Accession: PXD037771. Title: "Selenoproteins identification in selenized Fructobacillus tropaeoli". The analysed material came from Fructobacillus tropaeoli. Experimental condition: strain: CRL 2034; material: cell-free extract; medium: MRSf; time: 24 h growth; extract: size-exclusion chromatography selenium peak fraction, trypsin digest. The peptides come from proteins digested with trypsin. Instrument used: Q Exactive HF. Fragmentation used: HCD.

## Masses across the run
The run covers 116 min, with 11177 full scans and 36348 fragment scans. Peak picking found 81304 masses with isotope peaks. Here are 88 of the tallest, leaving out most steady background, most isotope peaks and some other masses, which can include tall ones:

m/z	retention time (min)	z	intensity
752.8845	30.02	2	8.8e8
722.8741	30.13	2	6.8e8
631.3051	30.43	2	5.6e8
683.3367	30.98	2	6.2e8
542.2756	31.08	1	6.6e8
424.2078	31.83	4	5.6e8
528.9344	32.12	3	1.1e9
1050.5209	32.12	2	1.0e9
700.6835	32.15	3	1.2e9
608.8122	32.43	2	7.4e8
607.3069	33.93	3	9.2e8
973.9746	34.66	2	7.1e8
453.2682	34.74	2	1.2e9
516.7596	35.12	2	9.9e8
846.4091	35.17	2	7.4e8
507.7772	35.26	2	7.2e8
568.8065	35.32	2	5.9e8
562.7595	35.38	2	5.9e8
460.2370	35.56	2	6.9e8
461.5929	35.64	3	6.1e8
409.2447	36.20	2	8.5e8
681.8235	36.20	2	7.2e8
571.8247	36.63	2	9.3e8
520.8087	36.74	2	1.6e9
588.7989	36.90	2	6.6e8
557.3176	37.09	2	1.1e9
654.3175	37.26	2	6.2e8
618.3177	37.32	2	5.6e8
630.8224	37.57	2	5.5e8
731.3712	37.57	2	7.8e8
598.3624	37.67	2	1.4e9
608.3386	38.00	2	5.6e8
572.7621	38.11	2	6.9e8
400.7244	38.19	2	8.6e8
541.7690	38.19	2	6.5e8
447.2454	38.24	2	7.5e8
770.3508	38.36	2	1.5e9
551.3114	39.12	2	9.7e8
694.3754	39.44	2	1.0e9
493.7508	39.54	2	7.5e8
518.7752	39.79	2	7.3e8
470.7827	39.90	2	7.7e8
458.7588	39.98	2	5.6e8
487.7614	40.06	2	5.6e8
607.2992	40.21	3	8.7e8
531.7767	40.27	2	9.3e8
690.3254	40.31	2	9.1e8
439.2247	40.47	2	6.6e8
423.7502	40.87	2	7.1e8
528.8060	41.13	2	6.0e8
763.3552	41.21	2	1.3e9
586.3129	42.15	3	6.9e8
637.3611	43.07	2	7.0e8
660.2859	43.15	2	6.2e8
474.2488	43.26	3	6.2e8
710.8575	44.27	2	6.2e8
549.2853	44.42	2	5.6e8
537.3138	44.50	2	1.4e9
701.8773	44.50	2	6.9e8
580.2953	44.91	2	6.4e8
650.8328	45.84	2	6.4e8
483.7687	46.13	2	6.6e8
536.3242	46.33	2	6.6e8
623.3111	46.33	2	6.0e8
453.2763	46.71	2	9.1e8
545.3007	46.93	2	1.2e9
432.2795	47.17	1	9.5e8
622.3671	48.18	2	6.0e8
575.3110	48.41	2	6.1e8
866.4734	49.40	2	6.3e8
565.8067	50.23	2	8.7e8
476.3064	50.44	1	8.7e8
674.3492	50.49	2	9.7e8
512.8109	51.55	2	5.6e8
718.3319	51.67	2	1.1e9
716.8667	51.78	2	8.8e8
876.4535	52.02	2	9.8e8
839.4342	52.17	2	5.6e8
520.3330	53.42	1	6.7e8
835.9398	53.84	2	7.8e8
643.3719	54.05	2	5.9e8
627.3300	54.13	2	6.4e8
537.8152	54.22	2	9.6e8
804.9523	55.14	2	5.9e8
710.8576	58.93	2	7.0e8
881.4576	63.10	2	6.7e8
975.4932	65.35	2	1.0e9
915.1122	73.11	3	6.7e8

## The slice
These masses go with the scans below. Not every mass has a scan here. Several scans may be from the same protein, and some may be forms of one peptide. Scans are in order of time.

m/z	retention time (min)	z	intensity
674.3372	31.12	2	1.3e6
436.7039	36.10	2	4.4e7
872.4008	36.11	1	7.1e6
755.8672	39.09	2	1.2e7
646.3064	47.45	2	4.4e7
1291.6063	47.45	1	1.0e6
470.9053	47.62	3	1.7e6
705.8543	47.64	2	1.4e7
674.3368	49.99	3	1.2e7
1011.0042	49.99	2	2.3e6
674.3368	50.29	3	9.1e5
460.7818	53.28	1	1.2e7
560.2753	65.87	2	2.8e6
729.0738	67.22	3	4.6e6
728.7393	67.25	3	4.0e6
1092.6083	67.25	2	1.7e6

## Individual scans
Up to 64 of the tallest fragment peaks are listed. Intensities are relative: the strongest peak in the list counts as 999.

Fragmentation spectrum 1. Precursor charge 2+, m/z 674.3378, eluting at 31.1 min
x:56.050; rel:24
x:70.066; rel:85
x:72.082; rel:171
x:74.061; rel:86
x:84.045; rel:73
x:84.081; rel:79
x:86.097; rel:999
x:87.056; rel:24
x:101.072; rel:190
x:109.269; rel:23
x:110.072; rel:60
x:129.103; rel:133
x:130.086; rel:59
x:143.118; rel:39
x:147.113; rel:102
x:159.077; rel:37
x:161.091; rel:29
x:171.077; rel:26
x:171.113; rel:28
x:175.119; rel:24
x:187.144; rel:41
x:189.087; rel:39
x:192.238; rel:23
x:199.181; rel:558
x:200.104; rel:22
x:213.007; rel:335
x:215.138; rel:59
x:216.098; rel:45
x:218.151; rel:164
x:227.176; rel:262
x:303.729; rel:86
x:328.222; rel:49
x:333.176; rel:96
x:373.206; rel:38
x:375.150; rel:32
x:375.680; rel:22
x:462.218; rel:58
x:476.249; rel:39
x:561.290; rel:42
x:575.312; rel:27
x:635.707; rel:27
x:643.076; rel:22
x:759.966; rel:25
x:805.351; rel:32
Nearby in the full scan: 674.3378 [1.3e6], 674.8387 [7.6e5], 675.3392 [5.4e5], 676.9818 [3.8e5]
Annotated peaks:
  72.082 V immonium
  74.061 T immonium
  84.045 E-H2O immonium
  84.081 K-NH3 immonium
  86.097 L/I immonium
  101.072 Q immonium
  129.103 y1-H2O
  130.086 y1-NH3
  147.113 y1
  161.091 int. TS-CO
  171.077 int. TS-H2O
  187.144 int. LT-CO
  189.087 int. TS
  199.181 a2
  215.138 int. LT
  216.098 int. SQ
  218.151 y2
  227.176 b2
  328.222 b3
  333.176 y3
  462.218 y4
  561.290 y5
  805.351 y7
Sequences that fit:
#1 ILTSQDEVEDAK: 0.99
Protein: Methionine aminopeptidase (map, A0A3F3GYI9)

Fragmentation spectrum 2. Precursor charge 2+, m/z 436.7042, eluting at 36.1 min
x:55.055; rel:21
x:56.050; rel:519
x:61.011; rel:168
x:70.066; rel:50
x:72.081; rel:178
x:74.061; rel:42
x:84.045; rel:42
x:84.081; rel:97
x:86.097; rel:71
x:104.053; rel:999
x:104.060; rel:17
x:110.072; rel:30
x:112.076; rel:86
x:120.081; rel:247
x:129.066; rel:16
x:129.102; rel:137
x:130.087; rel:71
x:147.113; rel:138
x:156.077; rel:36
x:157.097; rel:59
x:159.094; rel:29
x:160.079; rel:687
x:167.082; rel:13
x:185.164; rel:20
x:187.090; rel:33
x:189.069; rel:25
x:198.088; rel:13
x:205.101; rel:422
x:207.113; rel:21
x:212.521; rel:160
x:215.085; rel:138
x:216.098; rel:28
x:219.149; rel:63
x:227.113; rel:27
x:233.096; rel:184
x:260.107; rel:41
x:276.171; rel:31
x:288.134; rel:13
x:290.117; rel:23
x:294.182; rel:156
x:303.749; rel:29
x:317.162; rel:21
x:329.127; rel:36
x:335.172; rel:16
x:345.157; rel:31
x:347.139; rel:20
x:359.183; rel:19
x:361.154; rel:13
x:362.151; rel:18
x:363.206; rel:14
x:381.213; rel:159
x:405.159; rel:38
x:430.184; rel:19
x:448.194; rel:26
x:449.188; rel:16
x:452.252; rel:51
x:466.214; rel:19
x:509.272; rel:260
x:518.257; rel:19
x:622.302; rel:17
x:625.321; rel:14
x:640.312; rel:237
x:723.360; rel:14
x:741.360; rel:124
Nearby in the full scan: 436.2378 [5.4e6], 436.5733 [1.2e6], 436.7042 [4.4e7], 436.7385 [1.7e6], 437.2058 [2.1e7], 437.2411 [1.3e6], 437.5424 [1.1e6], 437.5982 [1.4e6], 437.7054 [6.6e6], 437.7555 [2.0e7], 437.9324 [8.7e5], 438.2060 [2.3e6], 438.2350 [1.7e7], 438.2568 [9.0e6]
Annotated peaks:
  74.061 T immonium
  84.081 K-NH3 immonium
  104.053 M immonium
  120.081 F immonium
  129.066 int. GA
  129.102 y1-H2O
  130.087 y1-NH3
  147.113 y1
  189.069 int. MG
  198.088 int. GAS-H2O
  205.101 a2
  215.085 b2-H2O
  216.098 int. GAS
  233.096 b2
  260.107 int. MGA
  276.171 y2-H2O
  290.117 int. TMG
  294.182 y2
  347.139 int. MGAS
  361.154 int. TMGA
  363.206 y3-H2O
  381.213 y3
  452.252 y4
  509.272 y5
  622.302 y6-H2O
  640.312 y6
  741.360 y7
Sequences that fit:
#1 MTMGASFK: 0.99
Protein: DUF805 domain-containing protein (FTRO_0041790, A0A3F3GZW9)

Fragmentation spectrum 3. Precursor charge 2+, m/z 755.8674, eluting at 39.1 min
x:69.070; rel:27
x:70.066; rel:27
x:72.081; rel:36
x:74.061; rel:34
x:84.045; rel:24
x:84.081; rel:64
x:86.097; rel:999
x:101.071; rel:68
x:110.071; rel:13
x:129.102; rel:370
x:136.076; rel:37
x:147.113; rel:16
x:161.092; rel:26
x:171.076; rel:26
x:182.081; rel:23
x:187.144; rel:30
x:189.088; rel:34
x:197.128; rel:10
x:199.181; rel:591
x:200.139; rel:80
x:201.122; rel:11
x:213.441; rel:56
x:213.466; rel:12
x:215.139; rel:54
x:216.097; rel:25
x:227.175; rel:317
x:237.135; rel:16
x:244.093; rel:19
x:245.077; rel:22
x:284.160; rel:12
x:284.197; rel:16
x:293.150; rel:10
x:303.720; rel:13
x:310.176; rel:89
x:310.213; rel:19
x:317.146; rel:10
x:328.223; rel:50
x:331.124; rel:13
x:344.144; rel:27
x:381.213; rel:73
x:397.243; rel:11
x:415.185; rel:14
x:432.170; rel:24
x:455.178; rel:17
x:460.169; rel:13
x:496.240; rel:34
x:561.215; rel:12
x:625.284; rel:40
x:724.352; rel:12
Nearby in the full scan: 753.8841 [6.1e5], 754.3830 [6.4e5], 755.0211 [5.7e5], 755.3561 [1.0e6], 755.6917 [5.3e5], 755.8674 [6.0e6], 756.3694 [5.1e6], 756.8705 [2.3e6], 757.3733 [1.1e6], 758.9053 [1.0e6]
Relative to scan 1, the neutral mass is about 163.06 Da heavier. Shared peaks include scan 1's b2 and b3. Moved by the same mass: scan 1's y1 to 310.176 (y2 here), y2 to 381.213 (y3 here), y3 to 496.240 (y4 here), y4 to 625.284 (y5 here), y5 to 724.352 (y6 here).
Annotated peaks:
  72.081 V immonium
  74.061 T immonium
  84.045 E-H2O immonium
  84.081 K-NH3 immonium
  86.097 L/I immonium
  101.071 Q immonium
  136.076 Y immonium
  161.092 int. TS-CO
  171.076 int. TS-H2O
  182.081 y1
  187.144 int. LT-CO
  189.088 int. TS
  197.128 int. LT-H2O
  199.181 a2
  200.139 int. AK
  215.139 int. LT
  216.097 int. SQ
  227.175 b2
  244.093 int. QD
  245.077 int. DE
  293.150 y2-NH3
  310.176 y2
  310.213 b3-H2O
  317.146 int. TSQ
  328.223 b3
  331.124 int. SQD
  344.144 int. DEV
  381.213 y3
  397.243 b4-H2O
  415.185 int. VEDA
  432.170 int. TSQD
  460.169 int. SQDE
  496.240 y4
  625.284 y5
  724.352 y6
Sequences that fit:
#1 ILTSQDEVEDAKY: 0.99
Protein: Methionine aminopeptidase (map, A0A3F3GYI9)

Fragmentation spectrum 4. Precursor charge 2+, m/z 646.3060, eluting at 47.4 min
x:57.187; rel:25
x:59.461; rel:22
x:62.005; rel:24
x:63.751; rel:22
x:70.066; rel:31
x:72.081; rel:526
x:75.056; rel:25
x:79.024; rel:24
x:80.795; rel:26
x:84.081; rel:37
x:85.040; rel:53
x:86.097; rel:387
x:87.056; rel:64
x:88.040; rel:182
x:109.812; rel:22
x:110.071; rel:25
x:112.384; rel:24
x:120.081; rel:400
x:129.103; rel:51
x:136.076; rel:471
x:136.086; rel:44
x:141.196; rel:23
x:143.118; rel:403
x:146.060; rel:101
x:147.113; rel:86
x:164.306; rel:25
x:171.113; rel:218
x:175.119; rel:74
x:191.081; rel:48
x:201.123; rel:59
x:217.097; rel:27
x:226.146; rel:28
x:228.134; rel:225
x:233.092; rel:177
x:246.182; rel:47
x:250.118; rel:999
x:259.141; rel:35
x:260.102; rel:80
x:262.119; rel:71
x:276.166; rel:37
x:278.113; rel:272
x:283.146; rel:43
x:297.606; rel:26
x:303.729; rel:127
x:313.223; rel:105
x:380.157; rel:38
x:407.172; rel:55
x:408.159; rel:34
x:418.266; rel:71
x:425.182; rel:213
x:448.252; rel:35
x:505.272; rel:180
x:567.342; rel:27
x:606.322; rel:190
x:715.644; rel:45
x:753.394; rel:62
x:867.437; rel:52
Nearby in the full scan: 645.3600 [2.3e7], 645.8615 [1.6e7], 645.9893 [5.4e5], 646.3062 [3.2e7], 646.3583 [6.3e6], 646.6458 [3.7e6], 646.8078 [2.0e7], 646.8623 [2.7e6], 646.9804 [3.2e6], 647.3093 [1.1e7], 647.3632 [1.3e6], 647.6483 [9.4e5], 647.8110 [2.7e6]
Annotated peaks:
  87.056 a1
  120.081 F immonium
  136.076 Y immonium
  175.119 y1
  250.118 a2
  259.141 y2-NH3
  260.102 b2-H2O
  262.119 int. FN
  276.166 y2
  278.113 b2
  407.172 b3-H2O
  408.159 b3-NH3
  425.182 b3
  448.252 y4
  505.272 y5
  606.322 y6
  753.394 y7
  867.437 y8
Sequences that fit:
#1 NYFNFTGTATR: 0.99
Protein: DUF805 domain-containing protein (FTRO_0041790, A0A3F3GZW9)

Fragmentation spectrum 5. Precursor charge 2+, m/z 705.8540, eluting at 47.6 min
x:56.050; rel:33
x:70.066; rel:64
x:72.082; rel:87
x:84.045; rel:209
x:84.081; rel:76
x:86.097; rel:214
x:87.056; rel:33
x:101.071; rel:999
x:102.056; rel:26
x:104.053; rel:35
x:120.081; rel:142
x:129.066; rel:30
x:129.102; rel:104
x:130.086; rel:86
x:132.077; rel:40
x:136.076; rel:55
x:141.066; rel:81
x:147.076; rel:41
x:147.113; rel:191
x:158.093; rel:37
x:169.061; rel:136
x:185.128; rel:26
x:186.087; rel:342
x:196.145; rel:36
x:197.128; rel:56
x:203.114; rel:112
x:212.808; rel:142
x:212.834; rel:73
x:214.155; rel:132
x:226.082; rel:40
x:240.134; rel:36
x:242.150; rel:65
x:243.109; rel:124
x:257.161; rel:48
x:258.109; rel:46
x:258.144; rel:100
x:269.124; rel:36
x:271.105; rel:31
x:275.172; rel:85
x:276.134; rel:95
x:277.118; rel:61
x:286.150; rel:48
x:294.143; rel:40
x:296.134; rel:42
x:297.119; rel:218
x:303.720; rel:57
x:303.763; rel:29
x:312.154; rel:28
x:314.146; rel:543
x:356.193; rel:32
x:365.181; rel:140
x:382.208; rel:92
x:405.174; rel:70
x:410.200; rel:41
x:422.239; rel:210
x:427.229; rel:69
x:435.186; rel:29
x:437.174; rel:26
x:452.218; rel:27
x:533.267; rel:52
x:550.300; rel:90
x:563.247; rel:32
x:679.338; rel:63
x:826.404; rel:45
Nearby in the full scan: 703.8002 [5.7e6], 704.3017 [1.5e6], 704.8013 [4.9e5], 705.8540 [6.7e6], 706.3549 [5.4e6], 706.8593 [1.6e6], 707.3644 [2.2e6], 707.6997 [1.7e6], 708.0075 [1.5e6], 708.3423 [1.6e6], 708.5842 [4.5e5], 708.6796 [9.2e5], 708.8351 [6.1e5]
Annotated peaks:
  84.045 E-H2O immonium
  84.081 K-NH3 immonium
  86.097 L/I immonium
  87.056 N immonium
  101.071 Q immonium
  102.056 E immonium
  120.081 F immonium
  129.102 y1-H2O
  130.086 y1-NH3
  147.113 y1
  158.093 a2
  169.061 b2-NH3
  186.087 b2
  214.155 int. QL-CO
  242.150 int. QL
  243.109 int. NQ
  257.161 y2-H2O
  258.109 int. EQ
  258.144 y2-NH3
  275.172 y2
  276.134 int. QF
  277.118 int. FE
  286.150 a3
  296.134 b3-H2O
  297.119 b3-NH3
  314.146 b3
  356.193 int. NQL
  405.174 int. FEQ
  410.200 b4-NH3
  422.239 y3
  427.229 b4
  435.186 int. SAFE
  533.267 y4-NH3
  550.300 y4
  679.338 y5
  826.404 y6
Sequences that fit:
#1 ANQLSAFEQFQK: 0.99
Protein: Type I restriction enzyme endonuclease subunit (R53137_KAKDMLNK_01138, A0ABM9MXR0)

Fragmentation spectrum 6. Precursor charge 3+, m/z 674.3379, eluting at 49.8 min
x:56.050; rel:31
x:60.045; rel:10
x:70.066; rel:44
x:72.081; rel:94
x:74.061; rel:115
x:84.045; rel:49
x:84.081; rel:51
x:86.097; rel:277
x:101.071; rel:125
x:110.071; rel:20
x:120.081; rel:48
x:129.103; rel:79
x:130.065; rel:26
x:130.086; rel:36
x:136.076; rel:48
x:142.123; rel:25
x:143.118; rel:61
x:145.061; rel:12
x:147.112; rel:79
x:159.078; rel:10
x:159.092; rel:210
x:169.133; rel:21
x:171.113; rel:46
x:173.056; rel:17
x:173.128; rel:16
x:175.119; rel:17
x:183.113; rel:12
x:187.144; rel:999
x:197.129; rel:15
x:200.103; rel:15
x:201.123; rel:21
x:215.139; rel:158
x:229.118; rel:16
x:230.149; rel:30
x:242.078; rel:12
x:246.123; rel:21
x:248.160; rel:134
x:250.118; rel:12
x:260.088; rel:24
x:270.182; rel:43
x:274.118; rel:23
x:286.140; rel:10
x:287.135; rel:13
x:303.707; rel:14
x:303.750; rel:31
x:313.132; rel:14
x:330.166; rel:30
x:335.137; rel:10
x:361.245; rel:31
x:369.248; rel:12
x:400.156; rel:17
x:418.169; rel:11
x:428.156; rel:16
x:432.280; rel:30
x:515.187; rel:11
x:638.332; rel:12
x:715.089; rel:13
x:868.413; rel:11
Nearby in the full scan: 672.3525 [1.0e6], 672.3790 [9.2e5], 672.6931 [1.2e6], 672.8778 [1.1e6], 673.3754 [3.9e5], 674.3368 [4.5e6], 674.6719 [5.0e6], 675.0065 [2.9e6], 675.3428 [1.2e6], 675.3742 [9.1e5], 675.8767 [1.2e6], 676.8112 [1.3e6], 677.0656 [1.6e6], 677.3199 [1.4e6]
Annotated peaks:
  60.045 S immonium
  74.061 y1^2
  84.045 E-H2O immonium
  84.081 K-NH3 immonium
  86.097 L/I immonium
  101.071 Q immonium
  110.071 H immonium
  129.103 y1-H2O
  130.086 y1-NH3
  136.076 Y immonium
  145.061 int. GS
  147.112 y1
  159.092 W immonium
  173.056 int. DG
  187.144 a2
  197.129 b2-H2O
  200.103 int. AQ
  201.123 int. LD-CO
  215.139 b2
  229.118 int. LD
  230.149 y2-H2O
  242.078 int. DGS-H2O
  246.123 int. SW-CO
  248.160 y2
  260.088 int. DGS
  274.118 int. SW
  286.140 int. LDG
  287.135 int. SAQ
  330.166 b3
  361.245 y3
  418.169 int. GSWS
  432.280 y4
Sequences that fit:
#1 TLDGSWSAQYEHTLAITK: 0.90
Protein: Methionine aminopeptidase (map, A0A3F3GYI9)

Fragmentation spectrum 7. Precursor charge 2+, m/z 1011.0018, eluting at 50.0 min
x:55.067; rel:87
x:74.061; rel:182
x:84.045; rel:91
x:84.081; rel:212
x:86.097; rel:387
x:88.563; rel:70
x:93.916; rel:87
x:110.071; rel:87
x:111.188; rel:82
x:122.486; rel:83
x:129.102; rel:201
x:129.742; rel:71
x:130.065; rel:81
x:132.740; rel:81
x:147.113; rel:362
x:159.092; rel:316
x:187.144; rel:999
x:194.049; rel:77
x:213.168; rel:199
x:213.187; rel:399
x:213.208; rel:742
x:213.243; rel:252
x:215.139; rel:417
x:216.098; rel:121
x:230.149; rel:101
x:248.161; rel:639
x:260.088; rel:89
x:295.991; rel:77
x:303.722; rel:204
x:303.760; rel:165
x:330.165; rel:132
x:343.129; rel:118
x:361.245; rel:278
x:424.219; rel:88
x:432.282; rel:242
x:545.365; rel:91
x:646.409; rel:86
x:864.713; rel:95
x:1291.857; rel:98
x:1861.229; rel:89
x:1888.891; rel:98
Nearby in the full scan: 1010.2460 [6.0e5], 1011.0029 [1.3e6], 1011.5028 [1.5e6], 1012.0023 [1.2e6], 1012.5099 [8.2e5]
The same neutral mass as scan 6, in a different charge state and at about the same time. Recurring here: that scan's b2, b3, y1, y2, y3 and y4.
Annotated peaks:
  74.061 a1
  84.045 E-H2O immonium
  84.081 K-NH3 immonium
  86.097 L/I immonium
  110.071 H immonium
  129.102 y1-H2O
  147.113 y1
  159.092 W immonium
  187.144 a2
  215.139 b2
  230.149 y2-H2O
  248.161 y2
  260.088 int. DGS
  330.165 b3
  361.245 y3
  432.282 y4
  545.365 y5
  646.409 y6
Sequences that fit:
#1 TLDGSWSAQYEHTLAITK: 0.90
Protein: Methionine aminopeptidase (map, A0A3F3GYI9)

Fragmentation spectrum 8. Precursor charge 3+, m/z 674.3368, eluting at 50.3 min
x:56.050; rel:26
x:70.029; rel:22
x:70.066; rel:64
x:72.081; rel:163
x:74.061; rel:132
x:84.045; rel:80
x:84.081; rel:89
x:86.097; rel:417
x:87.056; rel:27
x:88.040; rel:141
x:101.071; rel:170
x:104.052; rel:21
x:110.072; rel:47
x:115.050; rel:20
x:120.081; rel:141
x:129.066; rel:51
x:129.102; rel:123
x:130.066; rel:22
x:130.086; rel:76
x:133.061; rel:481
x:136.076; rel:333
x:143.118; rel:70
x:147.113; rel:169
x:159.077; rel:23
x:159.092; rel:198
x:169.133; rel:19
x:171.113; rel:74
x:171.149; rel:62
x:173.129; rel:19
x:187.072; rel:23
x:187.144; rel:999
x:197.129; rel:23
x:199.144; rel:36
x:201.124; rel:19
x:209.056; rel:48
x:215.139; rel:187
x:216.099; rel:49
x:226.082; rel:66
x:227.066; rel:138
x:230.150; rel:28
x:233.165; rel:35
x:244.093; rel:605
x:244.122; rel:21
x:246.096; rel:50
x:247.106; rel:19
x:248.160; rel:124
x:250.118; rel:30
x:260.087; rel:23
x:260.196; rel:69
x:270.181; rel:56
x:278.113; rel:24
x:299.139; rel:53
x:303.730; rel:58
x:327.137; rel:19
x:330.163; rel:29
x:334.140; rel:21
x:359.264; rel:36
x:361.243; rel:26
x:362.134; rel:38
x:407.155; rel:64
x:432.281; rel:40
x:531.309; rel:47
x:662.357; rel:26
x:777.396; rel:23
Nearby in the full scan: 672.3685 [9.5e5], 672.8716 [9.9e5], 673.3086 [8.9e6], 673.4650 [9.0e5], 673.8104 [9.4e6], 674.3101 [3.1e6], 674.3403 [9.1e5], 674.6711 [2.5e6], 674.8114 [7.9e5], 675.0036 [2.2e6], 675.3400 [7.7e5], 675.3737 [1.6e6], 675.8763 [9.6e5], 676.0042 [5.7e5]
Same neutral mass as scan 7, in a different charge state and at about the same time. The peaks in common include scan 7's b2, b3, y1, y2, y3 and y4.
Annotated peaks:
  74.061 y1^2
  84.045 E-H2O immonium
  84.081 K-NH3 immonium
  86.097 L/I immonium
  88.040 D immonium
  101.071 Q immonium
  110.072 H immonium
  129.102 y1-H2O
  130.086 y1-NH3
  136.076 Y immonium
  147.113 y1
  159.077 int. SA
  159.092 W immonium
  187.144 a2
  197.129 b2-H2O
  215.139 b2
  230.150 y2-H2O
  248.160 y2
  260.087 int. DGS
  330.163 b3
  361.243 y3
  432.281 y4
Sequences that fit:
#1 TLDGSWSAQYEHTLAITK: 0.90
Protein: Methionine aminopeptidase (map, A0A3F3GYI9)
Probable second peptide in the scan: DQYYNMGDVLK, 2+, precursor 673.31. Ions: b2 244.093, y2 260.196, y3 359.264, b3 407.155, y5 531.309, y6 662.357

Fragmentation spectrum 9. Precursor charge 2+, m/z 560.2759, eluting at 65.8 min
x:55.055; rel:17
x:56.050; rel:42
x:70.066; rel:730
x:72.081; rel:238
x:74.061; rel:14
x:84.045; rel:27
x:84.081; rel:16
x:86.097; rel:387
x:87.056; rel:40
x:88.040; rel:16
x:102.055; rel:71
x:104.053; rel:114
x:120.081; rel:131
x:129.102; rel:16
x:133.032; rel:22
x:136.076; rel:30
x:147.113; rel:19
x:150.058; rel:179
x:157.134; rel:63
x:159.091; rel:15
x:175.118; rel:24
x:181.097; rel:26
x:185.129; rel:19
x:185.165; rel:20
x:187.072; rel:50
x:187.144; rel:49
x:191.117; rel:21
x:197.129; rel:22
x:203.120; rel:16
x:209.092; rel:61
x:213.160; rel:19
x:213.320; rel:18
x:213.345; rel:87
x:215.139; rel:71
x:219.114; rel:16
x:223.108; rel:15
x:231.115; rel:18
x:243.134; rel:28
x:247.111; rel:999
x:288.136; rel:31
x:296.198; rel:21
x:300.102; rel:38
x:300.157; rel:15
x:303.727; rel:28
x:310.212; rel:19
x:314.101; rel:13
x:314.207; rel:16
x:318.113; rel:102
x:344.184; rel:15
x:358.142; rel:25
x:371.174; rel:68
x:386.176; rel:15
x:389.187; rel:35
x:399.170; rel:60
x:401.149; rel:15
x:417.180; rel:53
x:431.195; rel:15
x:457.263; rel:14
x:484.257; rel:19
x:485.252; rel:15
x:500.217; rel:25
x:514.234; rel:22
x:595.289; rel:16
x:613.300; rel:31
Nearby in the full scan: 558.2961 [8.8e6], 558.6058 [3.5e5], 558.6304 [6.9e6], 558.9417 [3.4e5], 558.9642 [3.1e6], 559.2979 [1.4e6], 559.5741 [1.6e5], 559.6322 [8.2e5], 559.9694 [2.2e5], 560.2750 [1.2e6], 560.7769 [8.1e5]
Annotated peaks:
  70.066 P immonium
  72.081 V immonium
  74.061 T immonium
  84.045 E-H2O immonium
  86.097 L/I immonium
  102.055 a1
  104.053 M immonium
  150.058 y1
  185.165 int. VI-CO
  187.072 b2
  187.144 int. IT-CO
  197.129 int. IT-H2O
  203.120 int. MV-CO
  213.160 int. VI
  215.139 int. IT
  231.115 int. MV
  243.134 int. IE
  247.111 y2
  288.136 int. GMV
  296.198 int. VIT-H2O
  300.102 b3-H2O
  314.207 int. VIT
  318.113 b3
  344.184 int. TIE
  358.142 y3-H2O
  389.187 a4
  399.170 b4-H2O
  417.180 b4
  457.263 int. ITIE
  613.300 b6-H2O
Sequences that fit:
#1 EGMVITIEPM: 0.98
Protein: Methionine aminopeptidase (map, A0A3F3GYI9)

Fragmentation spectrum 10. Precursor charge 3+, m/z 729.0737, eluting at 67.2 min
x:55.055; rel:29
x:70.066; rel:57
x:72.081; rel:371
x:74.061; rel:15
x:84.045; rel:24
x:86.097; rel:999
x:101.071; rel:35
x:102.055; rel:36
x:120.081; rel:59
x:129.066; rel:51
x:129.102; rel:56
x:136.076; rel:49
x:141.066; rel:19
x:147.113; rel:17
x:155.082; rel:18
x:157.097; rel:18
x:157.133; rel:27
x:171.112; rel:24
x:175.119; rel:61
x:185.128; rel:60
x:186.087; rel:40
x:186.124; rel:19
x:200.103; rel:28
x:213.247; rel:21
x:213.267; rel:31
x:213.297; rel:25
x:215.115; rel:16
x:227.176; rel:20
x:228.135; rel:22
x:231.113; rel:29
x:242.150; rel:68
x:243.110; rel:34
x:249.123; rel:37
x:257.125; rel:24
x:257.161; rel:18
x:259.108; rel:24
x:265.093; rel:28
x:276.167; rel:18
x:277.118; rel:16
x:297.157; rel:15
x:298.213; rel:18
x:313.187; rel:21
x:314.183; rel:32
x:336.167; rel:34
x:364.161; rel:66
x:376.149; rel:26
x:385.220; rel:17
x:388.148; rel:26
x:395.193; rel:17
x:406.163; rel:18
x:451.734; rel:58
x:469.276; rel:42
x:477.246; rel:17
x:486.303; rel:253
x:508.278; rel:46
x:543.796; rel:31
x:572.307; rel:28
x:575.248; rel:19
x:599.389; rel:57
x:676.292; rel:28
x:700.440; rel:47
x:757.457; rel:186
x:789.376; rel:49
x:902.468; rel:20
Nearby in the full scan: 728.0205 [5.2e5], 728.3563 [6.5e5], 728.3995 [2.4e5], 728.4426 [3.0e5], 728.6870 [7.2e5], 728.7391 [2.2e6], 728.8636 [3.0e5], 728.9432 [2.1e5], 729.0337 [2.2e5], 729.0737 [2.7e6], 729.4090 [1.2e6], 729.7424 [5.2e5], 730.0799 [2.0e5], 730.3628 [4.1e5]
Annotated peaks:
  70.066 P immonium
  72.081 V immonium
  74.061 a1
  84.045 Q-NH3 immonium
  86.097 L/I immonium
  101.071 Q immonium
  129.066 int. AG
  129.102 int. GV-CO
  136.076 Y immonium
  157.097 int. GV
  157.133 int. LA-CO
  171.112 a2
  175.119 y1
  185.128 int. LA
  186.087 int. GAG
  186.124 y3-H2O^2
  200.103 int. AQ
  227.176 int. LL
  242.150 int. QL
  243.110 int. GAGG
  257.125 int. AGAG
  276.167 y2
  298.213 int. LLA
  313.187 int. AQL
  376.149 int. PYD
  469.276 y4-NH3
  486.303 y4
  575.248 int. PYDAQ
  599.389 y5
  676.292 b6
  700.440 y6
  757.457 y7
  789.376 b7
  902.468 b8
Sequences that fit:
#1 TPYDAQLLLAGAGGVGTLPLTR with an M+1 precursor: 0.90
Protein: Type I restriction enzyme endonuclease subunit (R53137_KAKDMLNK_01138, A0ABM9MXR0)

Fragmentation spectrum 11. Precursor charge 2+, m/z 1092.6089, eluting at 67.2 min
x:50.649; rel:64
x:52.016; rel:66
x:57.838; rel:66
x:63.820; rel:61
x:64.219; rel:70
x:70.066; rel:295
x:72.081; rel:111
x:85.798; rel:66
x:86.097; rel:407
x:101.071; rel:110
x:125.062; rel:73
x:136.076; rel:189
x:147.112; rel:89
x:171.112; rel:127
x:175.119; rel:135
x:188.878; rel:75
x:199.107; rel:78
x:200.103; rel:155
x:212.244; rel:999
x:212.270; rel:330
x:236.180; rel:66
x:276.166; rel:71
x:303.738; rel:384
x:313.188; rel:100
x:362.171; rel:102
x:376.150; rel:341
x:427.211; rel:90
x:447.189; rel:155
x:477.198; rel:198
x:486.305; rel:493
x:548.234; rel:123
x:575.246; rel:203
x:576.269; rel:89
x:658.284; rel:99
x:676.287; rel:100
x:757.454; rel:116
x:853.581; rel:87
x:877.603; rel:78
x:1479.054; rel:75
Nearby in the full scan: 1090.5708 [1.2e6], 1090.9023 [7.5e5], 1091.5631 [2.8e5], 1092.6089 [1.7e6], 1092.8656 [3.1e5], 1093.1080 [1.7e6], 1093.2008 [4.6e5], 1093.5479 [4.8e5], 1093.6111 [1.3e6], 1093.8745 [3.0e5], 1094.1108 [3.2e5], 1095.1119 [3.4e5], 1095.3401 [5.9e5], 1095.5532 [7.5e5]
Annotated peaks:
  70.066 P immonium
  72.081 V immonium
  86.097 L/I immonium
  101.071 Q immonium
  136.076 Y immonium
  171.112 a2
  175.119 y1
  199.107 b2
  200.103 int. AQ
  276.166 y2
  313.188 int. AQL
  362.171 b3
  376.150 int. PYD
  447.189 int. PYDA
  477.198 b4
  486.305 y4
  548.234 b5
  575.246 int. PYDAQ
  658.284 b6-H2O
  676.287 b6
  757.454 y7
Sequences that fit:
#1 TPYDAQLLLAGAGGVGTLPLTR: 0.90
Protein: Type I restriction enzyme endonuclease subunit (R53137_KAKDMLNK_01138, A0ABM9MXR0)

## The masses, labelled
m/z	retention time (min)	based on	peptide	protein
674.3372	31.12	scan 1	ILTSQDEVEDAK	map
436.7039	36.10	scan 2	MTMGASFK	DUF805 domain-containing protein (A0A3F3GZW9)
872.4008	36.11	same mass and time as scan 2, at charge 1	MTMGASFK	DUF805 domain-containing protein (A0A3F3GZW9)
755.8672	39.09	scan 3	ILTSQDEVEDAKY	map
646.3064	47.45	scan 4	NYFNFTGTATR	DUF805 domain-containing protein (A0A3F3GZW9)
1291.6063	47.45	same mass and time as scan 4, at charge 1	NYFNFTGTATR	DUF805 domain-containing protein (A0A3F3GZW9)
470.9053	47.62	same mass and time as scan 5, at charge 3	ANQLSAFEQFQK	Type I restriction enzyme endonuclease subunit (A0ABM9MXR0)
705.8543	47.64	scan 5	ANQLSAFEQFQK	Type I restriction enzyme endonuclease subunit (A0ABM9MXR0)
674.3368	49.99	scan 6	TLDGSWSAQYEHTLAITK	map
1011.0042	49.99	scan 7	TLDGSWSAQYEHTLAITK	map
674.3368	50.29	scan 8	TLDGSWSAQYEHTLAITK	map
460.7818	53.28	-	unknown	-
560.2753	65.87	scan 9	EGMVITIEPM	map
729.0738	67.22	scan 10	TPYDAQLLLAGAGGVGTLPLTR with an M+1 precursor	Type I restriction enzyme endonuclease subunit (A0ABM9MXR0)
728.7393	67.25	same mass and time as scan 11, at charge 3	TPYDAQLLLAGAGGVGTLPLTR	Type I restriction enzyme endonuclease subunit (A0ABM9MXR0)
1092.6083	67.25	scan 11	TPYDAQLLLAGAGGVGTLPLTR	Type I restriction enzyme endonuclease subunit (A0ABM9MXR0)

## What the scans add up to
- Scans 1, 3, 6, 7, 8 and 9: 4 peptides of Methionine aminopeptidase (map, A0A3F3GYI9). These scans cover residues 196-205, 227-244 and 249-261 of its 262 residues.
- Scans 2 and 4: 2 peptides of DUF805 domain-containing protein (FTRO_0041790, A0A3F3GZW9). These scans cover residues 1-8 and 13-23 of its 158 residues.
- Scans 5, 10 and 11: 2 peptides of Type I restriction enzyme endonuclease subunit (R53137_KAKDMLNK_01138, A0ABM9MXR0). These scans cover residues 71-92 and 158-169 of its 1004 residues.